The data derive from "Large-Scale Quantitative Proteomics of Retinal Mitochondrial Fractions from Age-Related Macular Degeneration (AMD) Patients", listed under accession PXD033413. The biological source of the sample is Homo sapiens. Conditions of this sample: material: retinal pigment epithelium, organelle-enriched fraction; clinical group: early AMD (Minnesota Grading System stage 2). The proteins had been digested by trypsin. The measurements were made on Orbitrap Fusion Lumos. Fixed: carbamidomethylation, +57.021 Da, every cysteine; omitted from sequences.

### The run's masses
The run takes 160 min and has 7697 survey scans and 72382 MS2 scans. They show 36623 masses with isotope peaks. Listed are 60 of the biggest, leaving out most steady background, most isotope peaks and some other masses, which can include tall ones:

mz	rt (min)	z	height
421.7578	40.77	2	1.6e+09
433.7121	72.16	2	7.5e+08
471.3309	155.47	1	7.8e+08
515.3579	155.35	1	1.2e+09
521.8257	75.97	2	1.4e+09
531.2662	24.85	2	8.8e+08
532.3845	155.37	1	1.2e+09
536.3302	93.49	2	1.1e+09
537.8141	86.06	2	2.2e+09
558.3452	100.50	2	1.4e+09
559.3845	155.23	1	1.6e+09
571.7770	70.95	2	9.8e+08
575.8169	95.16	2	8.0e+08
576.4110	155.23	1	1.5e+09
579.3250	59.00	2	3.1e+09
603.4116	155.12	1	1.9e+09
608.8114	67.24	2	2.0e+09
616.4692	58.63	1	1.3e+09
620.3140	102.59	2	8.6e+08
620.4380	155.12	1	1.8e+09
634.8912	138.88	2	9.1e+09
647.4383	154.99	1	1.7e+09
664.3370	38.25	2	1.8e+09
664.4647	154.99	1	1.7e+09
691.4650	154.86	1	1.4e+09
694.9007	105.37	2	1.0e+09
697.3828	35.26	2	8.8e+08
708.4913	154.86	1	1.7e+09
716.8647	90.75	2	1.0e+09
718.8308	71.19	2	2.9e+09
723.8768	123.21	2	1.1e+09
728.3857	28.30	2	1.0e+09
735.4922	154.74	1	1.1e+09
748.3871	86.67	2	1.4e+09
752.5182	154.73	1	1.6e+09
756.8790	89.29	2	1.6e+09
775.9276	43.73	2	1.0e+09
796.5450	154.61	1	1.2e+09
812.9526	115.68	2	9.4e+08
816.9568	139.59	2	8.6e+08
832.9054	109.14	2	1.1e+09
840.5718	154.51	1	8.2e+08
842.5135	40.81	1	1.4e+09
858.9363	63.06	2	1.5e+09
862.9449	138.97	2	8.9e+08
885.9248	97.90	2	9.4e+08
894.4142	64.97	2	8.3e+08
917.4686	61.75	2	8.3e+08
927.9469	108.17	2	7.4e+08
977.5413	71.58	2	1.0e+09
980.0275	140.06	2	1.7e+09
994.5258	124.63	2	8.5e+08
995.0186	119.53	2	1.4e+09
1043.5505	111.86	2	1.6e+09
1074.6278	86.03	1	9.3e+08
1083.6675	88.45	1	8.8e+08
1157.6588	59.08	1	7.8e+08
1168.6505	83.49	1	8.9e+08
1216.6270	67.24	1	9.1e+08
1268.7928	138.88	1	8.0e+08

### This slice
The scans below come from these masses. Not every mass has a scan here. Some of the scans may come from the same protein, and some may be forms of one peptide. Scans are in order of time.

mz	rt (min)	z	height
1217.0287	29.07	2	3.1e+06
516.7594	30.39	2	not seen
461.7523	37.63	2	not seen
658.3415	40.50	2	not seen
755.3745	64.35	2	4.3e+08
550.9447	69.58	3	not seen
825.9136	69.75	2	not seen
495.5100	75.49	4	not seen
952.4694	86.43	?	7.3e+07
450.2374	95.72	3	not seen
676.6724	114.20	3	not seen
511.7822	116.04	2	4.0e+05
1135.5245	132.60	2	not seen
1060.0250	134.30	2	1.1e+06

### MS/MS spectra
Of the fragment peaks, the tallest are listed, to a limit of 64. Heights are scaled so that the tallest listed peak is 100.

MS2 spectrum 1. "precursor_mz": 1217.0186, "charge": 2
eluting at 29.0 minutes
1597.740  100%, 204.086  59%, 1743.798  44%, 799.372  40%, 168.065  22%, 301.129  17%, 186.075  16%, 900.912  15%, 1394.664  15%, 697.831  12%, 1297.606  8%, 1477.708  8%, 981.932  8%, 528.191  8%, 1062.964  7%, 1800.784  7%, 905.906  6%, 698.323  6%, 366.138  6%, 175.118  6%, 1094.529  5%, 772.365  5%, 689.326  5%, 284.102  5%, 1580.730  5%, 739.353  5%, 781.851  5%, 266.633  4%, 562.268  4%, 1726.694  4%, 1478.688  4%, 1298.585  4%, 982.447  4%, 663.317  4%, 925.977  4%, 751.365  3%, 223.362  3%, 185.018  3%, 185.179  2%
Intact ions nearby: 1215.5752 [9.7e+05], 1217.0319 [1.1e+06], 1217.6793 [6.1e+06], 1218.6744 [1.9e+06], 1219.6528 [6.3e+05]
Best candidate: YHGFLN[Glycan:HexNAc2Hex3Fuc1]TSYHR, 90%
Source protein: Lysosomal acid phosphatase (ACP2, P11117)
Peak annotations:
1597.740  100% "Y1", 204.086  59% "HexNAc oxonium", 1743.798  44% "Y1+Fuc", 799.372  40% "Y1^2", 168.065  22% "HexNAc-2H2O oxonium", 301.129  17% "b2", 186.075  16% "HexNAc-H2O oxonium", 900.912  15% "Y2^2", 1394.664  15% "Y0", 697.831  12% "Y0^2", 1297.606  8% "?", 1477.708  8% "?", 981.932  8% "Y3^2", 528.191  8% "Hex2HexNAc oxonium", 1062.964  7% "Y4^2", 1800.784  7% "?", 905.906  6% "?", 698.323  6% "?", 366.138  6% "HexHexNAc oxonium", 175.118  6% "y1", 1094.529  5% "y9", 772.365  5% "?", 689.326  5% "?", 284.102  5% "?", 1580.730  5% "?", 739.353  5% "?", 781.851  5% "?", 266.633  4% "?", 562.268  4% "y4", 1726.694  4% "?", 1478.688  4% "?", 1298.585  4% "?", 982.447  4% "?", 663.317  4% "y5", 925.977  4% "?", 751.365  3% "?", 223.362  3% "?", 185.018  3% "?", 185.179  2% "?"

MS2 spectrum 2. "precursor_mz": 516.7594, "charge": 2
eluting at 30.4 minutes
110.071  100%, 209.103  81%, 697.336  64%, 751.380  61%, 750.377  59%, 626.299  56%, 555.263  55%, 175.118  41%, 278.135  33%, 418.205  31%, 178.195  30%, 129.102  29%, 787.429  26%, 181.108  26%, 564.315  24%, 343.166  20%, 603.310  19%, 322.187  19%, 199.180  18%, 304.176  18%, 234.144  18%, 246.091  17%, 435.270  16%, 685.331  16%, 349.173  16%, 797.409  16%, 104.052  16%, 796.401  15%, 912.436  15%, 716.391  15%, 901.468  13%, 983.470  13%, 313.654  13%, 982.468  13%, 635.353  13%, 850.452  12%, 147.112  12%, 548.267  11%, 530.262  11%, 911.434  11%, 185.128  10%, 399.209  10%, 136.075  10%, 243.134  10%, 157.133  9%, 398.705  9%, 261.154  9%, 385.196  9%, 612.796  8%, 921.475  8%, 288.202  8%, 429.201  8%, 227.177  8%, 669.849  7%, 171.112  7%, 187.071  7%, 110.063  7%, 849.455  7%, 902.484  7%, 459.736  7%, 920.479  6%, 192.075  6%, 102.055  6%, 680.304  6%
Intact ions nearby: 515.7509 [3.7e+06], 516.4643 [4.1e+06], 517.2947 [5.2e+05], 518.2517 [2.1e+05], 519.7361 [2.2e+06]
Best candidate: MNALNEVNK, 90%
Source protein: Ubiquitin carboxyl-terminal hydrolase 9X (USP9X, Q93008)
Peak annotations:
110.071  100% "?", 209.103  81% "?", 697.336  64% "?", 751.380  61% "?", 750.377  59% "?", 626.299  56% "?", 555.263  55% "?", 175.118  41% "?", 278.135  33% "?", 418.205  31% "?", 178.195  30% "?", 129.102  29% "y1-H2O", 787.429  26% "y7", 181.108  26% "?", 564.315  24% "?", 343.166  20% "?", 603.310  19% "y5", 322.187  19% "?", 199.180  18% "?", 304.176  18% "?", 234.144  18% "?", 246.091  17% "b2", 435.270  16% "?", 685.331  16% "?", 349.173  16% "?", 797.409  16% "?", 104.052  16% "imm(M)", 796.401  15% "?", 912.436  15% "?", 716.391  15% "y6", 901.468  13% "y8", 983.470  13% "?", 313.654  13% "?", 982.468  13% "?", 635.353  13% "?", 850.452  12% "?", 147.112  12% "y1", 548.267  11% "?", 530.262  11% "?", 911.434  11% "?", 185.128  10% "?", 399.209  10% "?", 136.075  10% "?", 243.134  10% "?", 157.133  9% "?", 398.705  9% "?", 261.154  9% "y2", 385.196  9% "?", 612.796  8% "?", 921.475  8% "?", 288.202  8% "?", 429.201  8% "?", 227.177  8% "?", 669.849  7% "?", 171.112  7% "?", 187.071  7% "?", 110.063  7% "?", 849.455  7% "?", 902.484  7% "?", 459.736  7% "?", 920.479  6% "?", 192.075  6% "?", 102.055  6% "imm(E)", 680.304  6% "?"
Likely co-fragmented peptide: HALLEADVAAHQDR (3+, m/z 515.93): 175.118: y1 | 209.103: b2 | 322.187: b3 | 418.205: y3 | 435.270: b4 | 555.263: y4 | 564.315: b5 | 626.299: y5 | 635.353: b6 | 697.336: y6 | 750.377: b7 | 796.401: y7 | 911.434: y8 | 920.479: b9 | 982.468: y9

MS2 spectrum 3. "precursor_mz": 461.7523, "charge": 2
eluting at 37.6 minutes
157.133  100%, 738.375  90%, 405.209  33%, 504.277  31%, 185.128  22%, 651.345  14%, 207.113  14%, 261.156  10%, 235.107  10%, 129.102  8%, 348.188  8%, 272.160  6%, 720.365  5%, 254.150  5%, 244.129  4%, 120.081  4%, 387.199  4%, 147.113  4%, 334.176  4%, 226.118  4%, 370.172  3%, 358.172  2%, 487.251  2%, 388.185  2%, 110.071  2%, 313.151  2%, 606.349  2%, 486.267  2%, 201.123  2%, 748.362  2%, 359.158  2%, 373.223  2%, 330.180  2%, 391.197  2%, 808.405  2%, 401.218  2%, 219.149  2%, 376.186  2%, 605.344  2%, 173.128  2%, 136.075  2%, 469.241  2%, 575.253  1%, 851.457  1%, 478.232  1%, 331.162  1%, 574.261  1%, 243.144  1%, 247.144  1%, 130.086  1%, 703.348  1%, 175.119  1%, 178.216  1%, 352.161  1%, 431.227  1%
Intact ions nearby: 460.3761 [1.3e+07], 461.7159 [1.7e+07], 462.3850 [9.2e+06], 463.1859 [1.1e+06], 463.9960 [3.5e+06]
Best candidate: AISFVGSNK, 99%
Source protein: Methylmalonate-semialdehyde/malonate-semialdehyde dehydrogenase [acylating], mitochondrial (ALDH6A1, Q02252)
Peak annotations:
157.133  100% "a2", 738.375  90% "y7", 405.209  33% "y4", 504.277  31% "y5", 185.128  22% "b2", 651.345  14% "y6", 207.113  14% "int(SF-CO)", 261.156  10% "y2", 235.107  10% "int(SF)", 129.102  8% "y1-H2O", 348.188  8% "y3", 272.160  6% "b3", 720.365  5% "y7-H2O", 254.150  5% "b3-H2O", 244.129  4% "y2-NH3", 120.081  4% "imm(F)", 387.199  4% "y4-H2O", 147.113  4% "y1", 334.176  4% "int(SFV)", 226.118  4% "?", 370.172  3% "?", 358.172  2% "int(VGSN)", 487.251  2% "y5-NH3", 388.185  2% "y4-NH3", 110.071  2% "?", 313.151  2% "?", 606.349  2% "?", 486.267  2% "y5-H2O", 201.123  2% "int(IS)", 748.362  2% "?", 359.158  2% "?", 373.223  2% "?", 330.180  2% "y3-H2O", 391.197  2% "int(SFVG)", 808.405  2% "?", 401.218  2% "b4-H2O", 219.149  2% "int(FV-CO)", 376.186  2% "?", 605.344  2% "?", 173.128  2% "int(IS-CO)", 136.075  2% "?", 469.241  2% "?", 575.253  1% "?", 851.457  1% "y8", 478.232  1% "?", 331.162  1% "y3-NH3", 574.261  1% "?", 243.144  1% "y2-H2O", 247.144  1% "int(FV)", 130.086  1% "y1-NH3", 703.348  1% "?", 175.119  1% "?", 178.216  1% "?", 352.161  1% "?", 431.227  1% "?"

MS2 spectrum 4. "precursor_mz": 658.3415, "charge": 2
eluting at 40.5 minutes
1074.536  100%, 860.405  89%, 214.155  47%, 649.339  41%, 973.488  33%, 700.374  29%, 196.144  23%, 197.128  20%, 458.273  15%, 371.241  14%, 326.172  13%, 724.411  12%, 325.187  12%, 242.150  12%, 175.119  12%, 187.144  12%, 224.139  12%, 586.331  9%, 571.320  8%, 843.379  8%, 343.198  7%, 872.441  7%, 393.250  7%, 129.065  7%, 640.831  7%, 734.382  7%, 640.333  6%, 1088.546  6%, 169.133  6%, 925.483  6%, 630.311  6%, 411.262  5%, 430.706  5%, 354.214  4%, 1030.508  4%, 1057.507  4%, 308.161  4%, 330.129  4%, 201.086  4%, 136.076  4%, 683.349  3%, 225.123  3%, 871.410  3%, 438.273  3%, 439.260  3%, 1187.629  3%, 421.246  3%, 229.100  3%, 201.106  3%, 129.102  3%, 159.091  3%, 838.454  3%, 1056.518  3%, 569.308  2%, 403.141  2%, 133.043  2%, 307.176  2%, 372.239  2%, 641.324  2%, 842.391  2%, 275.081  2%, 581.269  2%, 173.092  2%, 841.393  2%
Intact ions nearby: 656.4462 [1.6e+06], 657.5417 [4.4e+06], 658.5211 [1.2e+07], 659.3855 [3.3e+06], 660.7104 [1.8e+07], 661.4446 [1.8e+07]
Best candidate: QITICNQSPVR, 99%
Source protein: Cadherin-3 (CDH3, P22223)
Peak annotations:
1074.536  100% "y9", 860.405  89% "y7", 214.155  47% "a2", 649.339  41% "parent-H2O^2", 973.488  33% "y8", 700.374  29% "y6", 196.144  23% "?", 197.128  20% "int(PV)", 458.273  15% "y4", 371.241  14% "y3", 326.172  13% "b3-NH3", 724.411  12% "?", 325.187  12% "b3-H2O", 242.150  12% "b2", 175.119  12% "y1", 187.144  12% "?", 224.139  12% "b2-H2O", 586.331  9% "y5", 571.320  8% "?", 843.379  8% "y7-NH3", 343.198  7% "b3", 872.441  7% "?", 393.250  7% "?", 129.065  7% "?", 640.831  7% "?", 734.382  7% "?", 640.333  6% "?", 1088.546  6% "?", 169.133  6% "int(PV-CO)", 925.483  6% "?", 630.311  6% "?", 411.262  5% "?", 430.706  5% "y7^2", 354.214  4% "y3-NH3", 1030.508  4% "?", 1057.507  4% "y9-NH3", 308.161  4% "?", 330.129  4% "?", 201.086  4% "?", 136.076  4% "?", 683.349  3% "y6-NH3", 225.123  3% "b2-NH3", 871.410  3% "?", 438.273  3% "b4-H2O", 439.260  3% "b4-NH3", 1187.629  3% "y10", 421.246  3% "?", 229.100  3% "?", 201.106  3% "?", 129.102  3% "?", 159.091  3% "?", 838.454  3% "?", 1056.518  3% "y9-H2O", 569.308  2% "y5-NH3", 403.141  2% "int(CNQ)", 133.043  2% "imm(C(cam))", 307.176  2% "?", 372.239  2% "?", 641.324  2% "?", 842.391  2% "y7-H2O", 275.081  2% "int(CN)", 581.269  2% "?", 173.092  2% "?", 841.393  2% "b7-NH3"

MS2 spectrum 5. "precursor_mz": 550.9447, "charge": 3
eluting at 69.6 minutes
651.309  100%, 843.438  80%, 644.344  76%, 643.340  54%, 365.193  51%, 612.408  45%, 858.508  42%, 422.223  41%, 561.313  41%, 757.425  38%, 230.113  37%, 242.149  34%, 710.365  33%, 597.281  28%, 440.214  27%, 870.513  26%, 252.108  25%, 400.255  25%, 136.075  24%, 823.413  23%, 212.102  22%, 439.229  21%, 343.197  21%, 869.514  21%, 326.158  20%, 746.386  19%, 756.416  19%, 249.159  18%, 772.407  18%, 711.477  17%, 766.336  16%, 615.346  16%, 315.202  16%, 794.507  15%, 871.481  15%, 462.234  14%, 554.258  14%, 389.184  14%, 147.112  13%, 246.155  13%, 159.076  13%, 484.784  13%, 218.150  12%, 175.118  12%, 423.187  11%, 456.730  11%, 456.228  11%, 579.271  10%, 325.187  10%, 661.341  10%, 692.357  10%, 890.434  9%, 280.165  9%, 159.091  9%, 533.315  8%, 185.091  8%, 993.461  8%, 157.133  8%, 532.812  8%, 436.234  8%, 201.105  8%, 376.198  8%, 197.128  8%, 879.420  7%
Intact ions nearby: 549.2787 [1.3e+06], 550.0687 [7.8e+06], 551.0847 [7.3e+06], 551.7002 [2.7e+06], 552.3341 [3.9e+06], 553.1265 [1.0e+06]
Best candidate: NHLPVPNLDPDTYR, 99%
Source protein: Sulfite oxidase, mitochondrial (SUOX, P51687)
Peak annotations:
651.309  100% "y5", 843.438  80% "?", 644.344  76% "?", 643.340  54% "?", 365.193  51% "b3", 612.408  45% "?", 858.508  42% "?", 422.223  41% "?", 561.313  41% "b5", 757.425  38% "?", 230.113  37% "?", 242.149  34% "?", 710.365  33% "?", 597.281  28% "?", 440.214  27% "y7^2", 870.513  26% "?", 252.108  25% "b2", 400.255  25% "?", 136.075  24% "imm(Y)", 823.413  23% "?", 212.102  22% "?", 439.229  21% "y3", 343.197  21% "?", 869.514  21% "?", 326.158  20% "y5^2", 746.386  19% "?", 756.416  19% "?", 249.159  18% "?", 772.407  18% "b7", 711.477  17% "?", 766.336  16% "y6", 615.346  16% "?", 315.202  16% "?", 794.507  15% "?", 871.481  15% "?", 462.234  14% "?", 554.258  14% "y4", 389.184  14% "?", 147.112  13% "?", 246.155  13% "?", 159.076  13% "?", 484.784  13% "?", 218.150  12% "?", 175.118  12% "y1", 423.187  11% "?", 456.730  11% "?", 456.228  11% "?", 579.271  10% "?", 325.187  10% "int(PNL)", 661.341  10% "?", 692.357  10% "?", 890.434  9% "?", 280.165  9% "?", 159.091  9% "?", 533.315  8% "a5", 185.091  8% "?", 993.461  8% "y8", 157.133  8% "?", 532.812  8% "?", 436.234  8% "?", 201.105  8% "?", 376.198  8% "?", 197.128  8% "?", 879.420  7% "y7"

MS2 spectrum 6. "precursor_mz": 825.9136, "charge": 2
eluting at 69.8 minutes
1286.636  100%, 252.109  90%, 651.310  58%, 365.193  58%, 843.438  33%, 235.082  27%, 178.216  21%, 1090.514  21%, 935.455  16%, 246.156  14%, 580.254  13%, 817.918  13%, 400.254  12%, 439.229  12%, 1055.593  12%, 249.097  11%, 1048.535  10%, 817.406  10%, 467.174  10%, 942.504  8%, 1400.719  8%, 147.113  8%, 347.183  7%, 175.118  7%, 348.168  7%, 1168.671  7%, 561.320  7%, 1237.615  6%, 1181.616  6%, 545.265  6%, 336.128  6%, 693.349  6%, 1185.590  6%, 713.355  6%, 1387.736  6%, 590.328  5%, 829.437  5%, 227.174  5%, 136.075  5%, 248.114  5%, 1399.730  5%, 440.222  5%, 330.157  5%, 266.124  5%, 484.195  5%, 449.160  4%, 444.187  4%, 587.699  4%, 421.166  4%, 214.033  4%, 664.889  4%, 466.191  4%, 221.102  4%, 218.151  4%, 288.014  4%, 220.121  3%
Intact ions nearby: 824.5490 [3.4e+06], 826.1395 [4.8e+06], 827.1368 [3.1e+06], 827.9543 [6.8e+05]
Same neutral mass as scan 5, in a different charge state and at about the same time. Recurring here: that scan's b2, b3, b5, y1, y3 and y5.
Best candidate: NHLPVPNLDPDTYR, 99%
Source protein: Sulfite oxidase, mitochondrial (SUOX, P51687)
Peak annotations:
1286.636  100% "y11", 252.109  90% "b2", 651.310  58% "y5", 365.193  58% "b3", 843.438  33% "?", 235.082  27% "b2-NH3", 178.216  21% "?", 1090.514  21% "y9", 935.455  16% "?", 246.156  14% "?", 580.254  13% "?", 817.918  13% "?", 400.254  12% "?", 439.229  12% "y3", 1055.593  12% "?", 249.097  11% "?", 1048.535  10% "?", 817.406  10% "parent-NH3^2", 467.174  10% "?", 942.504  8% "?", 1400.719  8% "?", 147.113  8% "?", 347.183  7% "b3-H2O", 175.118  7% "y1", 348.168  7% "b3-NH3", 1168.671  7% "?", 561.320  7% "b5", 1237.615  6% "?", 1181.616  6% "?", 545.265  6% "?", 336.128  6% "?", 693.349  6% "?", 1185.590  6% "?", 713.355  6% "?", 1387.736  6% "?", 590.328  5% "?", 829.437  5% "?", 227.174  5% "?", 136.075  5% "imm(Y)", 248.114  5% "?", 1399.730  5% "y12", 440.222  5% "?", 330.157  5% "?", 266.124  5% "?", 484.195  5% "?", 449.160  4% "?", 444.187  4% "?", 587.699  4% "?", 421.166  4% "?", 214.033  4% "?", 664.889  4% "?", 466.191  4% "?", 221.102  4% "?", 218.151  4% "?", 288.014  4% "?", 220.121  3% "?"
Likely co-fragmented peptide: QHSMILVPMNTPGVK (2+, m/z 826.43): 147.113: y1 | 266.124: b2 | 400.254: y4 | 484.195: b4 | 843.438: y8 | 942.504: y9 | 1055.593: y10 | 1168.671: y11

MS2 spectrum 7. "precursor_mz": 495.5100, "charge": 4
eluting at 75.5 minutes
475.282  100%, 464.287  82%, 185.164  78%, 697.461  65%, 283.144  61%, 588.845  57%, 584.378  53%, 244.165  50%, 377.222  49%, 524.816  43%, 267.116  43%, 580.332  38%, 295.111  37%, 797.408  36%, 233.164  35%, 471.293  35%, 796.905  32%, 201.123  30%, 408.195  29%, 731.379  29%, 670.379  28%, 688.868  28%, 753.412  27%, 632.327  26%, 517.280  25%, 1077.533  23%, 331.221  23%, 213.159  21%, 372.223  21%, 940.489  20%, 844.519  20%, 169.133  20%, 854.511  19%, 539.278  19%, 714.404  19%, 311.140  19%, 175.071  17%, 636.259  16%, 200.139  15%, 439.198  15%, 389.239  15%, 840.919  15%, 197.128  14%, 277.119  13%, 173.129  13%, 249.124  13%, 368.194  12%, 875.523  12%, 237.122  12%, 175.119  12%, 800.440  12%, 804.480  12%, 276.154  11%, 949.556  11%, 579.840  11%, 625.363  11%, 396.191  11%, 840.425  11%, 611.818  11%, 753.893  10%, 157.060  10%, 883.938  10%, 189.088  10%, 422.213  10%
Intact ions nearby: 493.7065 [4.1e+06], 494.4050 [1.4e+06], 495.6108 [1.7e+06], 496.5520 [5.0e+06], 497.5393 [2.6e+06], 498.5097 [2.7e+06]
Best candidate: VLSSSEISVHWEHVLEK, 99%
Source protein: Contactin-1 (CNTN1, Q12860)
Peak annotations:
475.282  100% "?", 464.287  82% "?", 185.164  78% "a2", 697.461  65% "?", 283.144  61% "?", 588.845  57% "?", 584.378  53% "?", 244.165  50% "?", 377.222  49% "?", 524.816  43% "?", 267.116  43% "?", 580.332  38% "?", 295.111  37% "?", 797.408  36% "y13^2+i", 233.164  35% "?", 471.293  35% "?", 796.905  32% "y13^2", 201.123  30% "?", 408.195  29% "?", 731.379  29% "?", 670.379  28% "?", 688.868  28% "y11^2", 753.412  27% "?", 632.327  26% "y10^2", 517.280  25% "?", 1077.533  23% "?", 331.221  23% "?", 213.159  21% "b2", 372.223  21% "?", 940.489  20% "y7", 844.519  20% "?", 169.133  20% "?", 854.511  19% "?", 539.278  19% "y8^2", 714.404  19% "?", 311.140  19% "?", 175.071  17% "?", 636.259  16% "?", 200.139  15% "?", 439.198  15% "?", 389.239  15% "y3", 840.919  15% "y14^2+i", 197.128  14% "?", 277.119  13% "?", 173.129  13% "?", 249.124  13% "?", 368.194  12% "?", 875.523  12% "?", 237.122  12% "?", 175.119  12% "?", 800.440  12% "?", 804.480  12% "?", 276.154  11% "y2", 949.556  11% "?", 579.840  11% "?", 625.363  11% "y5", 396.191  11% "?", 840.425  11% "y14^2", 611.818  11% "?", 753.893  10% "?", 157.060  10% "?", 883.938  10% "y15^2", 189.088  10% "?", 422.213  10% "?"
Likely co-fragmented peptide: M[Oxidation]FLLVGAPK (2+, m/z 496.28): 244.165: y2 | 295.111: b2 | 372.223: y4 | 408.195: b3 | 471.293: y5 | 584.378: y6 | 697.461: y7

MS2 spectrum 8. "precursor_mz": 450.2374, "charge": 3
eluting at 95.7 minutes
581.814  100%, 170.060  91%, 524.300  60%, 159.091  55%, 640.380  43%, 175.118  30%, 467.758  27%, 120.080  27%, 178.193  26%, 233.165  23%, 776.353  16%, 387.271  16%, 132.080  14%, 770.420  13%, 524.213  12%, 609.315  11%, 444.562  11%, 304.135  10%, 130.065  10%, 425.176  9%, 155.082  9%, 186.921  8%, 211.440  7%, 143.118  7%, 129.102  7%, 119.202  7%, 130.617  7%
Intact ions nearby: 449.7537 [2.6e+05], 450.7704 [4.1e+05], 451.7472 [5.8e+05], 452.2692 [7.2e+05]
Best candidate: WDLFREDLVR, 99%
Source protein: Protein O-glucosyltransferase 1 (POGLUT1, Q8NBL1)
Peak annotations:
581.814  100% "y9^2", 170.060  91% "?", 524.300  60% "y8^2", 159.091  55% "imm(W)", 640.380  43% "?", 175.118  30% "y1", 467.758  27% "y7^2", 120.080  27% "imm(F)", 178.193  26% "?", 233.165  23% "?", 776.353  16% "?", 387.271  16% "y3", 132.080  14% "?", 770.420  13% "y6-NH3", 524.213  12% "?", 609.315  11% "?", 444.562  11% "parent-NH3^3", 304.135  10% "?", 130.065  10% "?", 425.176  9% "?", 155.082  9% "?", 186.921  8% "?", 211.440  7% "?", 143.118  7% "?", 129.102  7% "?", 119.202  7% "?", 130.617  7% "?"

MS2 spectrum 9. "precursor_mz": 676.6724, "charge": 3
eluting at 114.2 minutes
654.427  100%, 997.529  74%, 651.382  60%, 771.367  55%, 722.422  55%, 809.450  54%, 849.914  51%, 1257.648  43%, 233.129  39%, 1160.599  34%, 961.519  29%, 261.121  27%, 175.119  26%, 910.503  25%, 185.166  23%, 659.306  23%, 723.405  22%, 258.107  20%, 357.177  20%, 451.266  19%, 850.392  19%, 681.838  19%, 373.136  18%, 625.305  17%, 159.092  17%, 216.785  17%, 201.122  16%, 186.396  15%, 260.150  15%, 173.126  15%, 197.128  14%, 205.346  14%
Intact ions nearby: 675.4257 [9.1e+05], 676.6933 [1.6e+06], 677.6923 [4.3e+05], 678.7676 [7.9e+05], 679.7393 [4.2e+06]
Best candidate: LDQEWVPYSTSASLYIR, 99%
Source protein: Branched-chain-amino-acid aminotransferase, cytosolic (BCAT1, P54687)
Peak annotations:
654.427  100% "?", 997.529  74% "y9", 651.382  60% "y5", 771.367  55% "b6", 722.422  55% "y6", 809.450  54% "y7", 849.914  51% "?", 1257.648  43% "y11", 233.129  39% "int(PY-CO)", 1160.599  34% "y10", 961.519  29% "?", 261.121  27% "int(PY)", 175.119  26% "y1", 910.503  25% "y8", 185.166  23% "?", 659.306  23% "?", 723.405  22% "?", 258.107  20% "int(QE)", 357.177  20% "b3", 451.266  19% "y3", 850.392  19% "?", 681.838  19% "?", 373.136  18% "int(DQE)", 625.305  17% "?", 159.092  17% "imm(W)", 216.785  17% "?", 201.122  16% "a2", 186.396  15% "?", 260.150  15% "?", 173.126  15% "?", 197.128  14% "int(VP)", 205.346  14% "?"

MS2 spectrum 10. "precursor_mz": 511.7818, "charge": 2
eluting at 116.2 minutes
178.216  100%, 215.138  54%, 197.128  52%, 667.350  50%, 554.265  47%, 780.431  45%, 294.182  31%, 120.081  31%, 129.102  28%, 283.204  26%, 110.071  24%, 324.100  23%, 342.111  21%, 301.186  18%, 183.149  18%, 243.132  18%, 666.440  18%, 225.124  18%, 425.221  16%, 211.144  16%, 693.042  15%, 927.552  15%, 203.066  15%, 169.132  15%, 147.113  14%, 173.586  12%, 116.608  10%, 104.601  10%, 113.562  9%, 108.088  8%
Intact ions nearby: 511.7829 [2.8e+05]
Best candidate: EILLEMFK, 99%
Source protein: Threonine--tRNA ligase 2, cytoplasmic (TARS3, A2RTX5)
Peak annotations:
178.216  100% "?", 215.138  54% "a2", 197.128  52% "?", 667.350  50% "y5", 554.265  47% "y4", 780.431  45% "y6", 294.182  31% "y2", 120.081  31% "imm(F)", 129.102  28% "y1-H2O", 283.204  26% "?", 110.071  24% "?", 324.100  23% "?", 342.111  21% "?", 301.186  18% "?", 183.149  18% "?", 243.132  18% "b2", 666.440  18% "?", 225.124  18% "b2-H2O", 425.221  16% "y3", 211.144  16% "?", 693.042  15% "?", 927.552  15% "?", 203.066  15% "?", 169.132  15% "?", 147.113  14% "y1", 173.586  12% "?", 116.608  10% "?", 104.601  10% "?", 113.562  9% "?", 108.088  8% "?"

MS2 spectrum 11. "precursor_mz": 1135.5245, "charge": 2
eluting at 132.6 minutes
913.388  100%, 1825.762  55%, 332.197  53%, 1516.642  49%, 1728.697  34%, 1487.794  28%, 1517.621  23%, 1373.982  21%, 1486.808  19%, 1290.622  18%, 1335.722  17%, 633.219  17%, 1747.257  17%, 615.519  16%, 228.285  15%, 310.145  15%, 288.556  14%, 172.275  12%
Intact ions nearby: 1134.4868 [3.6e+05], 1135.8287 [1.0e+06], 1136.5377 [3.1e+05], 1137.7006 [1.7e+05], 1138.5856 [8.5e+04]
Best candidate: LAFLPPDPTYTLMCDESGSR, 60%; or none of these, 40%
Source protein: Alpha/beta hydrolase domain-containing protein 17B (ABHD17B, Q5VST6), if the peptide is right
Peak annotations:
913.388  100% "y16^2", 1825.762  55% "y16", 332.197  53% "b3", 1516.642  49% "y13", 1728.697  34% "y15", 1487.794  28% "?", 1517.621  23% "?", 1373.982  21% "?", 1486.808  19% "?", 1290.622  18% "?", 1335.722  17% "?", 633.219  17% "?", 1747.257  17% "?", 615.519  16% "?", 228.285  15% "?", 310.145  15% "?", 288.556  14% "?", 172.275  12% "?"

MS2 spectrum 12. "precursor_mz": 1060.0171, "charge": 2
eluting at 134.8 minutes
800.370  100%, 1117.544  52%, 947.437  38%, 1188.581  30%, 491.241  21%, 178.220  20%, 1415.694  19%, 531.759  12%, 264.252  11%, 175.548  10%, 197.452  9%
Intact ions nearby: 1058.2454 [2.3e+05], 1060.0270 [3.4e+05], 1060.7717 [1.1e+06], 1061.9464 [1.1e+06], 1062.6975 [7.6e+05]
Best candidate: TLMSAEANLAGLFPPN[Deamidated]GMQR, 90%
Source protein: Lysosomal acid phosphatase (ACP2, P11117)
Peak annotations:
800.370  100% "y7", 1117.544  52% "y10", 947.437  38% "y8", 1188.581  30% "y11", 491.241  21% "y4", 178.220  20% "?", 1415.694  19% "?", 531.759  12% "?", 264.252  11% "?", 175.548  10% "?", 197.452  9% "?"

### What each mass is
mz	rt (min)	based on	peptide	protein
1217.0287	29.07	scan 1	YHGFLN[Glycan:HexNAc2Hex3Fuc1]TSYHR	ACP2
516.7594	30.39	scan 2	MNALNEVNK	USP9X
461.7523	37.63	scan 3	AISFVGSNK	ALDH6A1
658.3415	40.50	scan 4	QITICNQSPVR	CDH3
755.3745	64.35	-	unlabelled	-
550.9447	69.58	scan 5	NHLPVPNLDPDTYR	SUOX
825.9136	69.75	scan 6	NHLPVPNLDPDTYR	SUOX
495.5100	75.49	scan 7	VLSSSEISVHWEHVLEK	CNTN1
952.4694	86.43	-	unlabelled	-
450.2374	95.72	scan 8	WDLFREDLVR	POGLUT1
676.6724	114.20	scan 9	LDQEWVPYSTSASLYIR	BCAT1
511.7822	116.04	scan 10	EILLEMFK	TARS3
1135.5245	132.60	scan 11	LAFLPPDPTYTLMCDESGSR (uncertain)	ABHD17B, if the peptide is right
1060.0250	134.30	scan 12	TLMSAEANLAGLFPPN[Deamidated]GMQR	ACP2

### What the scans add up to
- Scans 1 and 12: 2 peptides of Lysosomal acid phosphatase (ACP2, P11117). These scans cover residues 87-97 and 110-129 of its 423 residues.